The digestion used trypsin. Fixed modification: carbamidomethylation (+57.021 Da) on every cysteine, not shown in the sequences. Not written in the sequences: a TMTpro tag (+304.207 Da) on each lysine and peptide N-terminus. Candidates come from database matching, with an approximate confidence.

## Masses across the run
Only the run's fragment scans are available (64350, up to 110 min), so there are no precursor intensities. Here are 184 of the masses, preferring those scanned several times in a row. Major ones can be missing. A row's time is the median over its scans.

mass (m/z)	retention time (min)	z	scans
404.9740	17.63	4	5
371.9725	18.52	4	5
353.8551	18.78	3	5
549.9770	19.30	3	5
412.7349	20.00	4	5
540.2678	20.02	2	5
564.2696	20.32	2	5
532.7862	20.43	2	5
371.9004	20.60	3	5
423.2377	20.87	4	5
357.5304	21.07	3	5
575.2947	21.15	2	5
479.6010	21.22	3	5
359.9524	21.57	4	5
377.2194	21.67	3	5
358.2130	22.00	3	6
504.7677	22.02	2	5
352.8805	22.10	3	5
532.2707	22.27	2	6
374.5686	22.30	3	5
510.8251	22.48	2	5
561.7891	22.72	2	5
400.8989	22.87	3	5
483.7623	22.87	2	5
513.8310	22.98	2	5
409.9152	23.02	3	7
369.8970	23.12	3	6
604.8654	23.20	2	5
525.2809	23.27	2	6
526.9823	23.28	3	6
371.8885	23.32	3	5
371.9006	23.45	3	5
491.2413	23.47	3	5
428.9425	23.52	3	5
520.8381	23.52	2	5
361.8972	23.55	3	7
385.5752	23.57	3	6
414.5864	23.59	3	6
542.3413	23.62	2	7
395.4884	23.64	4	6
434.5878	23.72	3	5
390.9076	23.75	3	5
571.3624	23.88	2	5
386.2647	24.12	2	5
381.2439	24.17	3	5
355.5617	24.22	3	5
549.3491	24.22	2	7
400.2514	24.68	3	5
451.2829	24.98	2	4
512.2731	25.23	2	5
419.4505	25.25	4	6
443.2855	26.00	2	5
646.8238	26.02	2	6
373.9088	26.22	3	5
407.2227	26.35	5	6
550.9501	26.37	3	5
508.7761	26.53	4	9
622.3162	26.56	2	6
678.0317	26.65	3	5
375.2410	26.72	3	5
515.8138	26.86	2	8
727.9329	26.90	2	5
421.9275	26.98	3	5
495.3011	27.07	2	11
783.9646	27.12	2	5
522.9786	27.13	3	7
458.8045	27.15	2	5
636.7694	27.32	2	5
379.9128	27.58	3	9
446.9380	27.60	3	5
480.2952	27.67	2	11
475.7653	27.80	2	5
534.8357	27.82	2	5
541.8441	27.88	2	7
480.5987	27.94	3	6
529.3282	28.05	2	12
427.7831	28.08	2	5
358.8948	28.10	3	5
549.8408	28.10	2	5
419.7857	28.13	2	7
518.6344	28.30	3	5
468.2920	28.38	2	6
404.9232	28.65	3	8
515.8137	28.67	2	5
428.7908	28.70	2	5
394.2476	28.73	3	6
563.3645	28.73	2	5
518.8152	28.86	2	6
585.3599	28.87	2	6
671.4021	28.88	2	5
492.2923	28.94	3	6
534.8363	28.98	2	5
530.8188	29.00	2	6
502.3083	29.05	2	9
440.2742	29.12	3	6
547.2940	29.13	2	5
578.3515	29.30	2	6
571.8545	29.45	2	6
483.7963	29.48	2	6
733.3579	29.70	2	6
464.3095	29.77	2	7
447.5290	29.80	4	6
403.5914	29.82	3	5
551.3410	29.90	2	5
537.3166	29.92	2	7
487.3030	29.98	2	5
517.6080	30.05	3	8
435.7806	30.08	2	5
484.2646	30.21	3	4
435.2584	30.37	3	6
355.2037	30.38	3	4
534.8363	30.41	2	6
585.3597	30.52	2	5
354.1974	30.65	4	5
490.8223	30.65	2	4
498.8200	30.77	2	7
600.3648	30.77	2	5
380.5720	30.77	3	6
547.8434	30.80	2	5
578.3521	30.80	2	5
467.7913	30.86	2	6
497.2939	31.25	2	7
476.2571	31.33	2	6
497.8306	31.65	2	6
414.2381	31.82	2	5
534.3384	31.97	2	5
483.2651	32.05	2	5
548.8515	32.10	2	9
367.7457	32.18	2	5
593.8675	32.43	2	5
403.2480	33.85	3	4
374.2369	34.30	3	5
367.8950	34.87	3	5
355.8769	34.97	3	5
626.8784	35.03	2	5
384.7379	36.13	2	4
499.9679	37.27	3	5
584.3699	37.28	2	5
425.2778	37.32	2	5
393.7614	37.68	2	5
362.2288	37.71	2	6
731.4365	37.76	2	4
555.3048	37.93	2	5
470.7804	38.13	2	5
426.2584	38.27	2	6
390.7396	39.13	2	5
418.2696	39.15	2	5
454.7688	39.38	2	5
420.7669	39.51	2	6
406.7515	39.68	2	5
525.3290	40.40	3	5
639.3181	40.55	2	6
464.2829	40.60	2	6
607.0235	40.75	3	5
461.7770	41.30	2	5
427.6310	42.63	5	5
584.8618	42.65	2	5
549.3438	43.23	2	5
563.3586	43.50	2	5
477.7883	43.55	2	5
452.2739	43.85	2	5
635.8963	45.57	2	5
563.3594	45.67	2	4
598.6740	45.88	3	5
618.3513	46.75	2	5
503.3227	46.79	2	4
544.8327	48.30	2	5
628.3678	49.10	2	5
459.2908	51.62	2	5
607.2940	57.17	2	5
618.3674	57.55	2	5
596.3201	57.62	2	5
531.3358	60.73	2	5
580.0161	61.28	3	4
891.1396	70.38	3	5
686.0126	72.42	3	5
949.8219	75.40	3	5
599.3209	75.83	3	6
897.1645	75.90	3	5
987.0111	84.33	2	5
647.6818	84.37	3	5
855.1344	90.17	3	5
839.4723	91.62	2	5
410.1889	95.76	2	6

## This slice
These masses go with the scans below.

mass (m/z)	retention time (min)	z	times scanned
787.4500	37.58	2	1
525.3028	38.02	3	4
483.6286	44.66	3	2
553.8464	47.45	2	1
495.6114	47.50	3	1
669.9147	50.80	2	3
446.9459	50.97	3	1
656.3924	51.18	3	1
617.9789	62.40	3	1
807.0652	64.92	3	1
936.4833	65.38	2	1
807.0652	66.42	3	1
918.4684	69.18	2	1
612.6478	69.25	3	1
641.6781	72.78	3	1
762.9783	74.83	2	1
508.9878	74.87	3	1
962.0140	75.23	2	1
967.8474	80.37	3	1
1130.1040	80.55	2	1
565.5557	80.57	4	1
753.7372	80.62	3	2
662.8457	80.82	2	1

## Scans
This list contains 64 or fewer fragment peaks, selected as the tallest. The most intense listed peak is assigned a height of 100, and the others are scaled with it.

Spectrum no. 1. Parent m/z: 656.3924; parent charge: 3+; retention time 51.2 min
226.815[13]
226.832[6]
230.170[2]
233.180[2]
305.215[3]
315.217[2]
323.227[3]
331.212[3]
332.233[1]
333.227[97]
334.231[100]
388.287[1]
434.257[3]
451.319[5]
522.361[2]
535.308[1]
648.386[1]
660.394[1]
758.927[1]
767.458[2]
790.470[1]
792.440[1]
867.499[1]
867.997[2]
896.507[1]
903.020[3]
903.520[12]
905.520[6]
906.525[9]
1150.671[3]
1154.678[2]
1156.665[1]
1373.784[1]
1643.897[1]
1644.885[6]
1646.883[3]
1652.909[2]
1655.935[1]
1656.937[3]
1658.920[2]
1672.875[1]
Peak labels:
y1	451.319
y6++	660.394
y8++	767.458
b1	434.257
b2	535.308
b3	648.386
b5	792.440
b8++	758.927
intact tag	305.215
Match: ETLGSYEKK (prob. 0.90)

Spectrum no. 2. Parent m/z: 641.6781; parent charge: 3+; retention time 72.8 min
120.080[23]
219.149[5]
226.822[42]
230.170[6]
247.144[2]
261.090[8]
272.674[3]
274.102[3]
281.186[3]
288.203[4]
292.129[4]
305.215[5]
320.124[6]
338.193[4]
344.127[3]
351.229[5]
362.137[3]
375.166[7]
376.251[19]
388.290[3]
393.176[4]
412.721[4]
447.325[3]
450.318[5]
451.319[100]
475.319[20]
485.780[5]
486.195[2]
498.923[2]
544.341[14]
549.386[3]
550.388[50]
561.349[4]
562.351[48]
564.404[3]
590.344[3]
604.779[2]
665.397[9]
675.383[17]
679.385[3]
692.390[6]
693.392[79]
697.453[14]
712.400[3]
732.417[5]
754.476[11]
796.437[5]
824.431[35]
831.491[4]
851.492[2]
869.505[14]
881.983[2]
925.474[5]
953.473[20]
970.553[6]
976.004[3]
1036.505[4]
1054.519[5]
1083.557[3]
Peak labels:
y1	451.319
y2	550.388
y3	697.453
y4	754.476
y5	869.505
y6	970.553
y6++	485.780
b1	376.251
b2	475.319
b3	562.351
b4	693.392
b5	824.431
b6	953.473
b7	1054.519
y5-H2O	851.492
b3-H2O	544.341
b4-H2O	675.383
b7-H2O	1036.505
a2	447.325
a4	665.397
a5	796.437
a6	925.474
internal FV-CO	219.149
internal FV	247.144
internal ME	261.090
internal TDG	274.102
internal DGF	320.124
internal MET-H2O	344.127
internal MET	362.137
F immonium	120.080
intact tag	305.215
Match: AVSMMETDGFVK (prob. 0.99)

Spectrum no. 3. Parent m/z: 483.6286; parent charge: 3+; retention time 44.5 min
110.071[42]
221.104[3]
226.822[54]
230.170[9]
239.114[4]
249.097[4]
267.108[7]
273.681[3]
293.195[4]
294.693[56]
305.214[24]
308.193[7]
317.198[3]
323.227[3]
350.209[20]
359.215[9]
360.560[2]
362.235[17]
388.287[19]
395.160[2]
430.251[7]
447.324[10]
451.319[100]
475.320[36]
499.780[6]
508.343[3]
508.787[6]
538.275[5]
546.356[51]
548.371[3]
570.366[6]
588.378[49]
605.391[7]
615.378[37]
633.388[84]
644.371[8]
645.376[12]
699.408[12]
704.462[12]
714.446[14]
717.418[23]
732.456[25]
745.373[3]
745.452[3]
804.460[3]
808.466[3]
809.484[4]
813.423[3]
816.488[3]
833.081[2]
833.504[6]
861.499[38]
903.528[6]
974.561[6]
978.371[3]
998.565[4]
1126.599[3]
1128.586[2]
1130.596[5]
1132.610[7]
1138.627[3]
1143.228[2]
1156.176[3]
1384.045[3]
Peak labels:
y1	451.319
y2	588.378
y2++	294.693
y3	717.418
y3++	359.215
y4	816.488
y5	903.528
y6	974.561
b1	362.235
b2	475.320
b3	546.356
b4	633.388
b5	732.456
b6	861.499
b7	998.565
b7++	499.780
y2-H2O	570.366
y3-H2O	699.408
y3-H2O++	350.209
b4-H2O	615.378
b5-H2O	714.446
a2	447.324
a4	605.391
a5	704.462
a6	833.504
internal EH-CO	239.114
internal EH-H2O	249.097
internal EH	267.108
H immonium	110.071
intact tag	305.214
Match: GIASVEHK (prob. 0.99)

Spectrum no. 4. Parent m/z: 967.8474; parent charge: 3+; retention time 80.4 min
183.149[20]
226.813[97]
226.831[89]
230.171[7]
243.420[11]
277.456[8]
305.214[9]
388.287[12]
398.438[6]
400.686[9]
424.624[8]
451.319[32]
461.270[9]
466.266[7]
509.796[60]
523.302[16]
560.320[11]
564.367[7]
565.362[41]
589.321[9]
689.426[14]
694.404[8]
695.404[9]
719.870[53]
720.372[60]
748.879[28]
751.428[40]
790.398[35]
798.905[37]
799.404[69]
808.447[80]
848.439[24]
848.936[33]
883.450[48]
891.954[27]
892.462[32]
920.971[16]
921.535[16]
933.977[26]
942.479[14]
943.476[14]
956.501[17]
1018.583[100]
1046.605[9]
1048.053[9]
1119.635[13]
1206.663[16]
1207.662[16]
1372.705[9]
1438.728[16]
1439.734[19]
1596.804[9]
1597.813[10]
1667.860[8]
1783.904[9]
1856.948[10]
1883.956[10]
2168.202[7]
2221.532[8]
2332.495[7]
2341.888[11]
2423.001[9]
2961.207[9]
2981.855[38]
Peak labels:
y1	451.319
y2	565.362
y3	694.404
y4	751.428
y5	808.447
y6	921.535
y6++	461.270
y7	1018.583
y7++	509.796
y8	1119.635
y8++	560.320
y9	1206.663
y15	1856.948
b3	689.426
b7++	523.302
b10	1438.728
b10++	719.870
b12	1596.804
b12++	798.905
b13++	848.439
b14++	891.954
b15	1883.956
b15++	942.479
b12-NH3++	790.398
intact tag	305.214
b10++ M+1	720.372
b12++ M+1	799.404
b13++ M+1	848.936
b14++ M+1	892.462
y9 M+1	1207.662
b10 M+1	1439.734
b12 M+1	1597.813
Match: IRDGLGEMFDGTVSTPLGGENK (prob. 0.99)

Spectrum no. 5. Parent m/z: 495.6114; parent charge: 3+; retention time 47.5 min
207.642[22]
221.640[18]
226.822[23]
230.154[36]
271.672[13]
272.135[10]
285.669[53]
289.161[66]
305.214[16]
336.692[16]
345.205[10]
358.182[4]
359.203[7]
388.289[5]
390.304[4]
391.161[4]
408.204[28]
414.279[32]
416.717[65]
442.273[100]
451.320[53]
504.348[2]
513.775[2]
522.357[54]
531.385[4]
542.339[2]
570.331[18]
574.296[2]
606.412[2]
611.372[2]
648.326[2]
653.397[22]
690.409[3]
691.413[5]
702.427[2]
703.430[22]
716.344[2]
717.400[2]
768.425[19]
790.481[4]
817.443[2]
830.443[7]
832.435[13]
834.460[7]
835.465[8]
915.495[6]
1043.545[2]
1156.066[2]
Peak labels:
y1	451.320
y2	522.357
y3	653.397
y4	768.425
y5	915.495
y6	1043.545
b1	442.273
b1++	221.640
b2	570.331
b2++	285.669
b3	717.400
b3++	359.203
b4++	416.717
y2-H2O	504.348
b4-NH3++	408.204
a1	414.279
a2	542.339
internal QFD	391.161
intact tag	305.214
Match: HQFDMAK (prob. 0.99)

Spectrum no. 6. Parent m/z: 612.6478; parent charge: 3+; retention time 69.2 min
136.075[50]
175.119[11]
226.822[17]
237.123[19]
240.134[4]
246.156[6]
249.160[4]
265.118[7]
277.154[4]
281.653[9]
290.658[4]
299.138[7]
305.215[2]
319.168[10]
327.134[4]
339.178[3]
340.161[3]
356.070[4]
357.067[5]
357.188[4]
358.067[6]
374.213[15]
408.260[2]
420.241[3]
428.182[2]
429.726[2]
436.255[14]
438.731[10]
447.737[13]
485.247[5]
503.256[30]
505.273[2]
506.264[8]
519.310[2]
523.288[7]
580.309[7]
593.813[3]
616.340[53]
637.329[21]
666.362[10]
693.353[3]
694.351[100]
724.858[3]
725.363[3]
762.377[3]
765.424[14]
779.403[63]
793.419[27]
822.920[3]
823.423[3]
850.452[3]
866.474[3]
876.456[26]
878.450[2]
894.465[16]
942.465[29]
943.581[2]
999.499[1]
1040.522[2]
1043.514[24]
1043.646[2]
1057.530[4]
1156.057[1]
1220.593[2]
Peak labels:
y1	175.119
y2	246.156
y3	374.213
y4	503.256
y5	616.340
y6	779.403
y7	942.465
y8	1043.514
b1	436.255
b2	523.288
b3	580.309
b4	637.329
b5	694.351
b6	793.419
b7	894.465
b8	1057.530
b9	1220.593
y3-NH3	357.188
y4-H2O	485.247
y6-NH3	762.377
b2-H2O	505.273
b7-H2O	876.456
a1	408.260
a6	765.424
a7	866.474
internal TY-CO	237.123
internal YL-CO	249.160
internal TY	265.118
internal YL	277.154
internal YY-CO	299.138
internal YY	327.134
internal TYY	428.182
Y immonium	136.075
intact tag	305.215
Match: MSGGGVTYYLEQAR (prob. 0.99)

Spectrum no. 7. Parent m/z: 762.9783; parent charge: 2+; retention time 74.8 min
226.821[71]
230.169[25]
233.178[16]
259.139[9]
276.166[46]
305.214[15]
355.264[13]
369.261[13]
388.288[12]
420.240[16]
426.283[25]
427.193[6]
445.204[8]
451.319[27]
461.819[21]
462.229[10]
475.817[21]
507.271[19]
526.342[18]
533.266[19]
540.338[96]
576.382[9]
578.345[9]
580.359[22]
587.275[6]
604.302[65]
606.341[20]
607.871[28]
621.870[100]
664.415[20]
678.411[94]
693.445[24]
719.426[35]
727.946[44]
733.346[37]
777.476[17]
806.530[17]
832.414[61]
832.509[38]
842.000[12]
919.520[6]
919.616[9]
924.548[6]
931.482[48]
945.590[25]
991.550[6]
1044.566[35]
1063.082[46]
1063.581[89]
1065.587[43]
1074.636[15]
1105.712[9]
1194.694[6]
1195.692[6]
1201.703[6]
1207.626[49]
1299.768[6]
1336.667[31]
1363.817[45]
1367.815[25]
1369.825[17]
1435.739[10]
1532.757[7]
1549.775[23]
Peak labels:
y1	451.319
y2	580.359
y3	693.445
y4	806.530
y5	919.616
y7	1105.712
b1	420.240
b2	507.271
b3	606.341
b4	719.426
b5	832.509
b6	945.590
b7	1074.636
a3	578.345
intact tag	305.214
Match: DSVLLLEK (prob. 0.99)
Probable co-eluting peptide: KNVEYLVVEAAGETR, charge 3, m/z 762.77; its peaks: y2 276.166, y4 462.229, y5 533.266, y6 604.302, y7 733.346, y8 832.414, y9 931.482, y10 1044.566, y11 1207.626, y12 1336.667, y13 1435.739, y14 1549.775

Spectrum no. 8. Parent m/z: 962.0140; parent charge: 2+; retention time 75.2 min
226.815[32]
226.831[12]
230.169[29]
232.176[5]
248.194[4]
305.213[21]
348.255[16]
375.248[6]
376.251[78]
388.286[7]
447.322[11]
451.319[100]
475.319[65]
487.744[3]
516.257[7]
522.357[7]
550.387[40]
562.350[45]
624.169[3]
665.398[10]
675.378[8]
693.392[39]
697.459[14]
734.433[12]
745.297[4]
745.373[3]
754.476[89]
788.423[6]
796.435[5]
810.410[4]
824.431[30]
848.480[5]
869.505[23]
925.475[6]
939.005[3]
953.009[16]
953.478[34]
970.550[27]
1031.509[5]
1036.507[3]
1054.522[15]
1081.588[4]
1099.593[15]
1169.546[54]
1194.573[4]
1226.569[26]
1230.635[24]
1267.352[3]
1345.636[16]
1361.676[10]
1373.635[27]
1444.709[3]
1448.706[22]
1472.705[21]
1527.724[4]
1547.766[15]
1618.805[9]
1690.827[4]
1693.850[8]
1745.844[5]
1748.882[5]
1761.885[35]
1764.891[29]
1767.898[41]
The same neutral mass as scan 2, in a different charge state, but 2 min later. Shared peaks include scan 2's b6, b7, y1, y2, y3, y4, y5 and y6.
Peak labels:
y1	451.319
y2	550.387
y3	697.459
y4	754.476
y5	869.505
y6	970.550
y7	1099.593
y8	1230.635
y9	1361.676
y10	1448.706
y11	1547.766
b1	376.251
b2	475.319
b3	562.350
b4	693.392
b5	824.431
b6	953.478
b7	1054.522
b8	1169.546
b9	1226.569
b10	1373.635
b11	1472.705
y7-H2O	1081.588
b4-H2O	675.378
b7-H2O	1036.507
a1	348.255
a2	447.322
a4	665.398
a5	796.435
a6	925.475
a10	1345.636
a11	1444.709
precursor-H2O++	953.009
intact tag	305.213
Match: AVSMMETDGFVK (prob. 0.99)

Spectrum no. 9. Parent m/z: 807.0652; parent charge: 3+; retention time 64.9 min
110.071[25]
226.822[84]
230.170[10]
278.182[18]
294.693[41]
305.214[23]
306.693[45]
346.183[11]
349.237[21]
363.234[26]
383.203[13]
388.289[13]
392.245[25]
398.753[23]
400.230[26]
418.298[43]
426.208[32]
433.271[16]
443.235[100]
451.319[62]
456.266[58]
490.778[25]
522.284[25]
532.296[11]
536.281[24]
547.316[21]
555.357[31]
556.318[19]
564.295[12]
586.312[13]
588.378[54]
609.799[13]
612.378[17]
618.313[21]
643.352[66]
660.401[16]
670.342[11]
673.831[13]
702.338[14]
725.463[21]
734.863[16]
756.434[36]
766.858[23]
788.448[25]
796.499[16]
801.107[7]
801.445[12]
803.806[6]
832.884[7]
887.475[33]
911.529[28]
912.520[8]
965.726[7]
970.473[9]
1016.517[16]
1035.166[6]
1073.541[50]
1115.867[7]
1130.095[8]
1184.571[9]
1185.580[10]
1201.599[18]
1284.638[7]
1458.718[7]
Peak labels:
y3	346.183
y4	443.235
y5	556.318
y6	643.352
y7	756.434
y8	887.475
y9	1016.517
y10	1073.541
y11	1201.599
b1	418.298
b2	555.357
b2++	278.182
b3	612.378
b3++	306.693
b4	725.463
b4++	363.234
b5	796.499
b5++	398.753
b6	911.529
b6++	456.266
b7++	536.281
b8++	609.799
b9++	673.831
b10++	702.338
b11++	766.858
y4-NH3	426.208
y11-NH3	1184.571
y12-CH4SO	1284.638
H immonium	110.071
intact tag	305.214
y11-NH3 M+1	1185.580
Match: IHGLADCM[Oxidation]QGEMISLPGNR (prob. 0.99)

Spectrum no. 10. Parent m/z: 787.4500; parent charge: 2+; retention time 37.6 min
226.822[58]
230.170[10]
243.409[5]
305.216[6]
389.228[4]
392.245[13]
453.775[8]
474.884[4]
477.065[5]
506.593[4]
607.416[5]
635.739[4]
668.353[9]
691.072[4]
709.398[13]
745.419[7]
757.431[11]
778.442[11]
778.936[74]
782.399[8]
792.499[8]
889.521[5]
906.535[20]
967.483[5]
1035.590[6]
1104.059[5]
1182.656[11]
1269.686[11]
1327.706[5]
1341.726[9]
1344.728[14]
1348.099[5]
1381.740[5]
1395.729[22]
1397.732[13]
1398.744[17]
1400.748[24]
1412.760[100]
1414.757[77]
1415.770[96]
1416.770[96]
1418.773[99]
Peak labels:
y2	607.416
y4	792.499
y5	906.535
y5++	453.775
y6	1035.590
y7	1182.656
b1	392.245
b3	668.353
b4	782.399
b6	967.483
y5-NH3	889.521
precursor-H2O++	778.442
precursor-NH3++	778.936
intact tag	305.216
Match: SFENANKR (prob. 0.99)

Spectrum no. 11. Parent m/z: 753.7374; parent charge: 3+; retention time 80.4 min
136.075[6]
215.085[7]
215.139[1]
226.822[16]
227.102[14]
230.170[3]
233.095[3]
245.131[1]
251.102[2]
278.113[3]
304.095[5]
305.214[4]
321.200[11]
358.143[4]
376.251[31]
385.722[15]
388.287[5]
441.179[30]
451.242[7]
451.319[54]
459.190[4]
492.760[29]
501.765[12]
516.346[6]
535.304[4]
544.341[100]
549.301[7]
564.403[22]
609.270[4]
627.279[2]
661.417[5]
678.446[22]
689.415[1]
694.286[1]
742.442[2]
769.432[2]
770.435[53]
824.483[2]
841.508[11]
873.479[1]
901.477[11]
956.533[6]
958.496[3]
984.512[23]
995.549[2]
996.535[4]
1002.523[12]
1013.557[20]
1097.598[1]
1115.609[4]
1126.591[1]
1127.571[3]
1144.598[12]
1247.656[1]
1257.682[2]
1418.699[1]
Peak labels:
y1	451.319
y2	564.403
y3	678.446
y4	841.508
y5	956.533
y6	1013.557
y7	1144.598
y8	1257.682
b1	376.251
b3	544.341
b5	770.435
b6	901.477
b7	1002.523
b8	1115.609
b11	1418.699
y3-NH3	661.417
y4-NH3	824.483
y6-H2O	995.549
y6-NH3	996.535
y7-H2O	1126.591
y7-NH3	1127.571
b7-H2O	984.512
b8-H2O	1097.598
a3	516.346
a5	742.442
a6	873.479
internal MT-H2O	215.085
internal TI	215.139
internal PE	227.102
internal MT	233.095
internal IM	245.131
internal YN	278.113
internal MGD	304.095
internal PEM	358.143
internal PEMT	459.190
internal PAPEMT	627.279
Y immonium	136.075
intact tag	305.214
Match: APAPEMTIMGDYNLK (prob. 0.99)

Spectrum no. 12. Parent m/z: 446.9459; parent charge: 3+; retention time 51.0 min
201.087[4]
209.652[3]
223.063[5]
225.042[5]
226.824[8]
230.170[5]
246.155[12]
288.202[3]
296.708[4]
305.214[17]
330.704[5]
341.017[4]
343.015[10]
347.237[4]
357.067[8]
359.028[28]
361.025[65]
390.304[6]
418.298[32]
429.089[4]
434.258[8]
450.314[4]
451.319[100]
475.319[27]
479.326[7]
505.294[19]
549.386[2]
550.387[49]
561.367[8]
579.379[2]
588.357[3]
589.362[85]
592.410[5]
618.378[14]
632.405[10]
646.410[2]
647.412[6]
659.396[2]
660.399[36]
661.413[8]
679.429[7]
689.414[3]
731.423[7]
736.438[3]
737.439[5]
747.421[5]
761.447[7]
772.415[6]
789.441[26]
Peak labels:
y1	451.319
y2	550.387
y3	679.429
b1	418.298
b2	475.319
b3	589.362
b4	660.399
b5	789.441
y3-H2O	661.413
b5-NH3	772.415
a1	390.304
a3	561.367
a4	632.405
a5	761.447
internal AE	201.087
intact tag	305.214
Match: LGNAEVK (prob. 0.99)

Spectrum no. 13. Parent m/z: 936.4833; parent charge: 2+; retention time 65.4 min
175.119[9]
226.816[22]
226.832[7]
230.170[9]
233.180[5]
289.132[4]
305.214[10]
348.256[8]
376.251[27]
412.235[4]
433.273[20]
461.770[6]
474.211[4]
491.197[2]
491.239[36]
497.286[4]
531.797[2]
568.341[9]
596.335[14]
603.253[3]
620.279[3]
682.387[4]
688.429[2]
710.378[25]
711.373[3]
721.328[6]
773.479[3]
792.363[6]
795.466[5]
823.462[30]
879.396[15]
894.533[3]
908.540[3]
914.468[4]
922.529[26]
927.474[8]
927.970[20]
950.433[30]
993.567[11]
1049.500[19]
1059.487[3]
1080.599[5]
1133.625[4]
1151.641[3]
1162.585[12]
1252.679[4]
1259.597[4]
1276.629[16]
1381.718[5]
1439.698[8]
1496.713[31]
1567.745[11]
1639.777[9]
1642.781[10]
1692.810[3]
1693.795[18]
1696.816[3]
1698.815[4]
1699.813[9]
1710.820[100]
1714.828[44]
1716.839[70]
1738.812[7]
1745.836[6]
Peak labels:
y1	175.119
y4	491.239
y5	620.279
y6	721.328
y7	792.363
y8	879.396
y9	950.433
y10	1049.500
y11	1162.585
y12	1276.629
y13	1439.698
y14	1496.713
b1	376.251
b2	433.273
b3	596.335
b4	710.378
b5	823.462
b6	922.529
b7	993.567
b8	1080.599
b9	1151.641
b10	1252.679
b11	1381.718
y2-NH3	289.132
y4-NH3	474.211
y5-NH3	603.253
y12-NH3	1259.597
b9-H2O	1133.625
a1	348.256
a3	568.341
a4	682.387
a5	795.466
a6	894.533
precursor-H2O++	927.474
precursor-NH3++	927.970
intact tag	305.214
Match: AGYNLVASATEGQMR (prob. 0.99)

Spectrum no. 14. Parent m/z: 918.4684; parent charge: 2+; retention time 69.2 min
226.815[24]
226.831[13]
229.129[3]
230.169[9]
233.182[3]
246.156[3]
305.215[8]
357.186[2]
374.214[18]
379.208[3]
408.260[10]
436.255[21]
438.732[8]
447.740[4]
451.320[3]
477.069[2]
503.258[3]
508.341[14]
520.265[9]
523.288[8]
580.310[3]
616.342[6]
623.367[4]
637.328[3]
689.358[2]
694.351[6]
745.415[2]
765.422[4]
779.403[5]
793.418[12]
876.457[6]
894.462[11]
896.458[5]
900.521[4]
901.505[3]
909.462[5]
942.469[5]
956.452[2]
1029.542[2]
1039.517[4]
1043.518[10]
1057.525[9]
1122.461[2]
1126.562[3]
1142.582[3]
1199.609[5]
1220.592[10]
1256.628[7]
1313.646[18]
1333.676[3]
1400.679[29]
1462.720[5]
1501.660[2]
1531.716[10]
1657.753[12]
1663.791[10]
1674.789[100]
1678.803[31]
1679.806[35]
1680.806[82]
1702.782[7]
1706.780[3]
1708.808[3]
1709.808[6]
Same neutral mass as scan 6, in a different charge state and at about the same time. Shared peaks include scan 6's b9, y2, y3, y4, y5, y6, y7 and y8.
Peak labels:
y2	246.156
y3	374.214
y4	503.258
y5	616.342
y6	779.403
y7	942.469
y8	1043.518
y9	1142.582
y10	1199.609
y11	1256.628
y12	1313.646
y13	1400.679
b1	436.255
b2	523.288
b3	580.310
b4	637.328
b5	694.351
b6	793.418
b7	894.462
b8	1057.525
b9	1220.592
b10	1333.676
b11	1462.720
y2-NH3	229.129
y3-NH3	357.186
b7-H2O	876.457
b8-H2O	1039.517
a1	408.260
a6	765.422
precursor-H2O++	909.462
intact tag	305.215
Match: MSGGGVTYYLEQAR (prob. 0.99)

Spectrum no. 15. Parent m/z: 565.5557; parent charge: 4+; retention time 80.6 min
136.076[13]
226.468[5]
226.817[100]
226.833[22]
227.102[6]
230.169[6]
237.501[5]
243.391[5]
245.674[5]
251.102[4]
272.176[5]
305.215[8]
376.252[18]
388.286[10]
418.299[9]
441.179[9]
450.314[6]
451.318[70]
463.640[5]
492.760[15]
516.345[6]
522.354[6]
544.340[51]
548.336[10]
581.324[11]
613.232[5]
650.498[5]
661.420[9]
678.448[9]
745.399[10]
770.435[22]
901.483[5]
The same neutral mass as scan 11, in a different charge state and at about the same time. Shared peaks include scan 11's b1, b3, b5, b6, y1 and y3.
Peak labels:
y1	451.318
y3	678.448
y10++	745.399
b1	376.252
b3	544.340
b5	770.435
b6	901.483
y3-NH3	661.420
a3	516.345
internal PE	227.102
Y immonium	136.076
intact tag	305.215
Match: APAPEMTIMGDYNLK (prob. 0.90)

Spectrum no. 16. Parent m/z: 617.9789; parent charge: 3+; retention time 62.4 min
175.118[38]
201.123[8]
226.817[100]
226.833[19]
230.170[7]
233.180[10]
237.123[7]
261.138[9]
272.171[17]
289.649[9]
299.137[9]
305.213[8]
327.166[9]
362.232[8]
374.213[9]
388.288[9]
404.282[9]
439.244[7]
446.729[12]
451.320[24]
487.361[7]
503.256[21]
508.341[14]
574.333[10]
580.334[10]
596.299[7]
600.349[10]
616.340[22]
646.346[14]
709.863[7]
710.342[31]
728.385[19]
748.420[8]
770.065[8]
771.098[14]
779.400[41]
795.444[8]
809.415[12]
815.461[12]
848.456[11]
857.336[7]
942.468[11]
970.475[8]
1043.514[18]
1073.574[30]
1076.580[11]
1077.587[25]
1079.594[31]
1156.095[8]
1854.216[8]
Compared with scan 14, this peptide measures about 15.99 Da heavier. Shared peaks include that scan's y3, y4, y5, y6, y7 and y8. Moved by the same mass: scan 14's b3 to 596.299, b5 to 710.342, b6 to 809.415.
Peak labels:
y1	175.118
y3	374.213
y4	503.256
y5	616.340
y6	779.400
y7	942.468
y8	1043.514
b3	596.299
b5	710.342
b6	809.415
b5-CH4SO	646.346
intact tag	305.213
Match: M[Oxidation]SGGGVTYYLEQAR (prob. 0.99)

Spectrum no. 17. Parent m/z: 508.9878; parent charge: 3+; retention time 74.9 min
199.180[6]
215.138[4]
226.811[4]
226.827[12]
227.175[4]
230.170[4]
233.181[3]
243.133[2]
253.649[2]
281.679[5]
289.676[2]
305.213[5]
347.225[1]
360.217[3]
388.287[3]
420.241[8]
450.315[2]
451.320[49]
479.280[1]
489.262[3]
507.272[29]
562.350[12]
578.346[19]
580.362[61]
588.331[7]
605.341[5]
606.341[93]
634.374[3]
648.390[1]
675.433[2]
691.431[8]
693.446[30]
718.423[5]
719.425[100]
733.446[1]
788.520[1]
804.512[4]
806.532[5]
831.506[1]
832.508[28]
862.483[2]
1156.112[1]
Same neutral mass as scan 7, at another charge and at about the same time. Recurring here: scan 7's b2, b3, b4, b5, y1, y2, y3 and y4.
Peak labels:
y1	451.320
y2	580.362
y3	693.446
y3++	347.225
y4	806.532
b1	420.241
b2	507.272
b3	606.341
b4	719.425
b5	832.508
y2-H2O	562.350
y2-H2O++	281.679
y3-H2O	675.433
y4-H2O	788.520
b2-H2O	489.262
b3-H2O	588.331
a2	479.280
a3	578.346
a4	691.431
a5	804.512
internal LL-CO	199.180
internal LE-CO	215.138
internal LL	227.175
internal LE	243.133
intact tag	305.213
Match: DSVLLLEK (prob. 0.99)

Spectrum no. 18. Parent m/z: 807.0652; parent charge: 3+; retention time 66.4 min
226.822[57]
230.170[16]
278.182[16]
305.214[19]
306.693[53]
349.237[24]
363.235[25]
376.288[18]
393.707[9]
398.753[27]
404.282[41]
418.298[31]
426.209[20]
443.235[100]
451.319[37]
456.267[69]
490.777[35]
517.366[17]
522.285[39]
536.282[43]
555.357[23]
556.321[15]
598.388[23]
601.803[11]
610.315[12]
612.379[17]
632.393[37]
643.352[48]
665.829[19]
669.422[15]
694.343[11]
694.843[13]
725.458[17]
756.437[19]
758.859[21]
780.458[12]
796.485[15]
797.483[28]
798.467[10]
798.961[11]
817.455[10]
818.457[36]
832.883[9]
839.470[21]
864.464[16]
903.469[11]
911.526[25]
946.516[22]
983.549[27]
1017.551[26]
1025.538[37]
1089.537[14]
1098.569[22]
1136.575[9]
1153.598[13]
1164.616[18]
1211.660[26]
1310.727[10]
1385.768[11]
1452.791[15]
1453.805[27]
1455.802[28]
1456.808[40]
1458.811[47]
The same precursor as scan 9. A modification may sit on another residue here, which would move the fragments between the two sites. Recurring here: scan 9's b5++, b6, b6++, b7++, y4, y5, y6 and y7.
Peak labels:
y4	443.235
y5	556.321
y6	643.352
y7	756.437
y8	903.469
y10	1089.537
b1	418.298
b2	555.357
b2++	278.182
b3	612.379
b3++	306.693
b4	725.458
b4++	363.235
b5++	398.753
b6	911.526
b6++	456.267
b7++	536.282
b8++	601.803
b9++	665.829
b10++	694.343
b11++	758.859
y4-NH3	426.209
y8-CH4SO	839.470
y10-CH4SO	1025.538
y11-CH4SO	1153.598
intact tag	305.214
b10++ M+1	694.843
Match: IHGLADCMQGEM[Oxidation]ISLPGNR (prob. 0.99)
Probable co-eluting peptide: VIDADQAFK, charge 2, m/z 807.97; its peaks: y1 451.319, b2 517.366, y2 598.388, b3 632.393, y3 669.422, y4 797.483, b5 818.457, b6 946.516, y6 983.549, b7 1017.551, y7 1098.569, b8 1164.616, y8 1211.660

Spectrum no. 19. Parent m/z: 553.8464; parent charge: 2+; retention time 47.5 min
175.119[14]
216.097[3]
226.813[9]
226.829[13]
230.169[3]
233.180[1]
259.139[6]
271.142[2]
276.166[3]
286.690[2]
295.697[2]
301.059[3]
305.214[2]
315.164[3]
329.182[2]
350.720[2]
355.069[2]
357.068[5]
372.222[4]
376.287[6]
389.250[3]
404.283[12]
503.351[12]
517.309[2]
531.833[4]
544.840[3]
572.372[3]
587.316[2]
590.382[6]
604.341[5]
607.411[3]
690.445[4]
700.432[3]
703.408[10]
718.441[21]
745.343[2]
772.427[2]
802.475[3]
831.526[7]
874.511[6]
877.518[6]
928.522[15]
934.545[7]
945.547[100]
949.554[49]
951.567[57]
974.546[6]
Peak labels:
y1	175.119
y2	276.166
y3	389.250
y4	517.309
y5	604.341
y6	703.408
b1	404.283
b2	503.351
b3	590.382
b4	718.441
b5	831.526
y2-NH3	259.139
y3-NH3	372.222
y5-NH3	587.316
b3-H2O	572.372
b4-H2O	700.432
a1	376.287
a4	690.445
precursor-H2O++	544.840
internal VSQ	315.164
internal SQI	329.182
intact tag	305.214
Match: VVSQITR (prob. 0.99)

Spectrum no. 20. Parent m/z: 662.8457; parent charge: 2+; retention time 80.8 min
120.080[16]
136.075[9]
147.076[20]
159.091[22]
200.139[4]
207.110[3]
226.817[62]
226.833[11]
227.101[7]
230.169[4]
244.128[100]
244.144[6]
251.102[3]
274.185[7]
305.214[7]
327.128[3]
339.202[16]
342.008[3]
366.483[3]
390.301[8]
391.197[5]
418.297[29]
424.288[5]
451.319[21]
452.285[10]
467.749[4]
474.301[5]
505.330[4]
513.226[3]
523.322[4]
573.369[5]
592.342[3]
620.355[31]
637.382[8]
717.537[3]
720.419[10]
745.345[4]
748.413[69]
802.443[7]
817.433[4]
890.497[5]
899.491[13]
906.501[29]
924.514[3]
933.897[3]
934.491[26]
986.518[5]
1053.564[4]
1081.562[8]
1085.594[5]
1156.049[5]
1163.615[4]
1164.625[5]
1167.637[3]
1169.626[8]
Peak labels:
y1	147.076
y2	244.128
y3	391.197
b1	418.297
b2	505.330
b3	620.355
b4	748.413
b5	934.491
b6	1081.562
y2-NH3	227.101
a1	390.301
a4	720.419
a5	906.501
a6	1053.564
F immonium	120.080
W immonium	159.091
intact tag	305.214
Match: ISDQWFPQ (prob. 0.99)

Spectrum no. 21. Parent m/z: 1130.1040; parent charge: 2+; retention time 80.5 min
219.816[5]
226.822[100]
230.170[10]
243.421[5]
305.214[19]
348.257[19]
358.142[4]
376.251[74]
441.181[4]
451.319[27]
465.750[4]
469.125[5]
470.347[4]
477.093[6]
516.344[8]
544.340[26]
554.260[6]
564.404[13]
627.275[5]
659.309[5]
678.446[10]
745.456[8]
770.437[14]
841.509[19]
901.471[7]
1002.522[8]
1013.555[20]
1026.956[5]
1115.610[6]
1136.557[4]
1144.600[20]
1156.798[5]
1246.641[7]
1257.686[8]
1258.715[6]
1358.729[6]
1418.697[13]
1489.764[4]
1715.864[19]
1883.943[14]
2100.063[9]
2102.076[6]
Same neutral mass as scan 15, at another charge and at about the same time. The peaks in common include that scan's b1, b3, b5, b6, y1 and y3.
Peak labels:
y1	451.319
y2	564.404
y3	678.446
y4	841.509
y6	1013.555
y7	1144.600
y8	1257.686
y9	1358.729
y10	1489.764
y12	1715.864
y14	1883.943
b1	376.251
b3	544.340
b5	770.437
b6	901.471
b7	1002.522
b8	1115.610
b9	1246.641
b11	1418.697
a1	348.257
a3	516.344
internal PEM	358.142
intact tag	305.214
Match: APAPEMTIMGDYNLK (prob. 0.99)

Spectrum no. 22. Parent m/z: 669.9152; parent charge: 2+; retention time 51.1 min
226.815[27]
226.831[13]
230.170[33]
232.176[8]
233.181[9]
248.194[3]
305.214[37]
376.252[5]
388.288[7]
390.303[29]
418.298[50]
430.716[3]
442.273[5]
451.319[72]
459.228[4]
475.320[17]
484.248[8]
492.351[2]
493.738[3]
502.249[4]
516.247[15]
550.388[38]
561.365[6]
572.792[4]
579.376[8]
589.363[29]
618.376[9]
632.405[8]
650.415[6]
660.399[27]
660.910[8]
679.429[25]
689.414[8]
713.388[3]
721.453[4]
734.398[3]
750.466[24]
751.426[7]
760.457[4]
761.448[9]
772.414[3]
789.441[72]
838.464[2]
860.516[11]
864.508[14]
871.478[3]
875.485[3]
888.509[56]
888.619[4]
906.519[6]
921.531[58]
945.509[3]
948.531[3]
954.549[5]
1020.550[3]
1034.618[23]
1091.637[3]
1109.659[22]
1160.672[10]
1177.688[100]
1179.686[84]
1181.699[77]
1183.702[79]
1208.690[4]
Same neutral mass as scan 12, in a different charge state and at about the same time. The peaks in common include scan 12's b1, b2, b3, b4, b5, y1, y2 and y3.
Peak labels:
y1	451.319
y2	550.388
y3	679.429
y4	750.466
y5	864.508
y6	921.531
b1	418.298
b2	475.320
b3	589.363
b4	660.399
b5	789.441
b6	888.509
b5-NH3	772.414
b6-NH3	871.478
a1	390.303
a3	561.365
a4	632.405
a5	761.448
a6	860.516
precursor-H2O++	660.910
intact tag	305.214
Match: LGNAEVK (prob. 0.99)

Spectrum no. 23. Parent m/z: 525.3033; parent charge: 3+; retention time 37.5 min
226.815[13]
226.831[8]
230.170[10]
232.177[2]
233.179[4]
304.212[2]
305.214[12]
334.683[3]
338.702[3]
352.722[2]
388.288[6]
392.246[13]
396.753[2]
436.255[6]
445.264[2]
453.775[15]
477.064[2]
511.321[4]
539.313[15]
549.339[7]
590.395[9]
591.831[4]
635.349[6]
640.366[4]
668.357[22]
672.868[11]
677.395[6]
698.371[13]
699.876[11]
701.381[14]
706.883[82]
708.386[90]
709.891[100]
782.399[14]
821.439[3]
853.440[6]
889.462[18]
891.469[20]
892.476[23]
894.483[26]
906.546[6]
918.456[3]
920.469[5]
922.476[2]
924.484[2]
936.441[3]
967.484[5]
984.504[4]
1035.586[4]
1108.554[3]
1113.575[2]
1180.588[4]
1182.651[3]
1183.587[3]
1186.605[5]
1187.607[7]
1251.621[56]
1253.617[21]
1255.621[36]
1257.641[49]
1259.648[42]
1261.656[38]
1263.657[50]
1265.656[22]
Same neutral mass as scan 10, at another charge and at about the same time. Recurring here: scan 10's b1, b3, b4, b6, y5, y5++, y6 and y7.
Peak labels:
y2++	304.212
y4++	396.753
y5	906.546
y5++	453.775
y6	1035.586
y7	1182.651
y7++	591.831
b1	392.246
b2	539.313
b3	668.357
b4	782.399
b5	853.440
b6	967.484
y2-NH3	590.395
y3-NH3++	352.722
y5-NH3++	445.264
a2	511.321
a3	640.366
intact tag	305.214
Match: SFENANKR (prob. 0.90)

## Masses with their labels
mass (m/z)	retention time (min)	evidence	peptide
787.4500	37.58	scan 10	SFENANKR
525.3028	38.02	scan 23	SFENANKR
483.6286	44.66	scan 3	GIASVEHK
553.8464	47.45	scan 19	VVSQITR
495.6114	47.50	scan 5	HQFDMAK
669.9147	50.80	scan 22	LGNAEVK
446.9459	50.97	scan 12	LGNAEVK
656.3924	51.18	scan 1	ETLGSYEKK
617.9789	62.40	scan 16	M[Oxidation]SGGGVTYYLEQAR
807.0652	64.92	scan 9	IHGLADCM[Oxidation]QGEMISLPGNR
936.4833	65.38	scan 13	AGYNLVASATEGQMR
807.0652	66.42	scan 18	IHGLADCMQGEM[Oxidation]ISLPGNR
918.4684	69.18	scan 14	MSGGGVTYYLEQAR
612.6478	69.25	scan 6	MSGGGVTYYLEQAR
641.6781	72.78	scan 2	AVSMMETDGFVK
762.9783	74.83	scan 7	DSVLLLEK
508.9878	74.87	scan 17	DSVLLLEK
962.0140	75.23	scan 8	AVSMMETDGFVK
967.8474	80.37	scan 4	IRDGLGEMFDGTVSTPLGGENK
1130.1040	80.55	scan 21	APAPEMTIMGDYNLK
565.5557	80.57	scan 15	APAPEMTIMGDYNLK
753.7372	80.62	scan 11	APAPEMTIMGDYNLK
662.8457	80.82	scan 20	ISDQWFPQ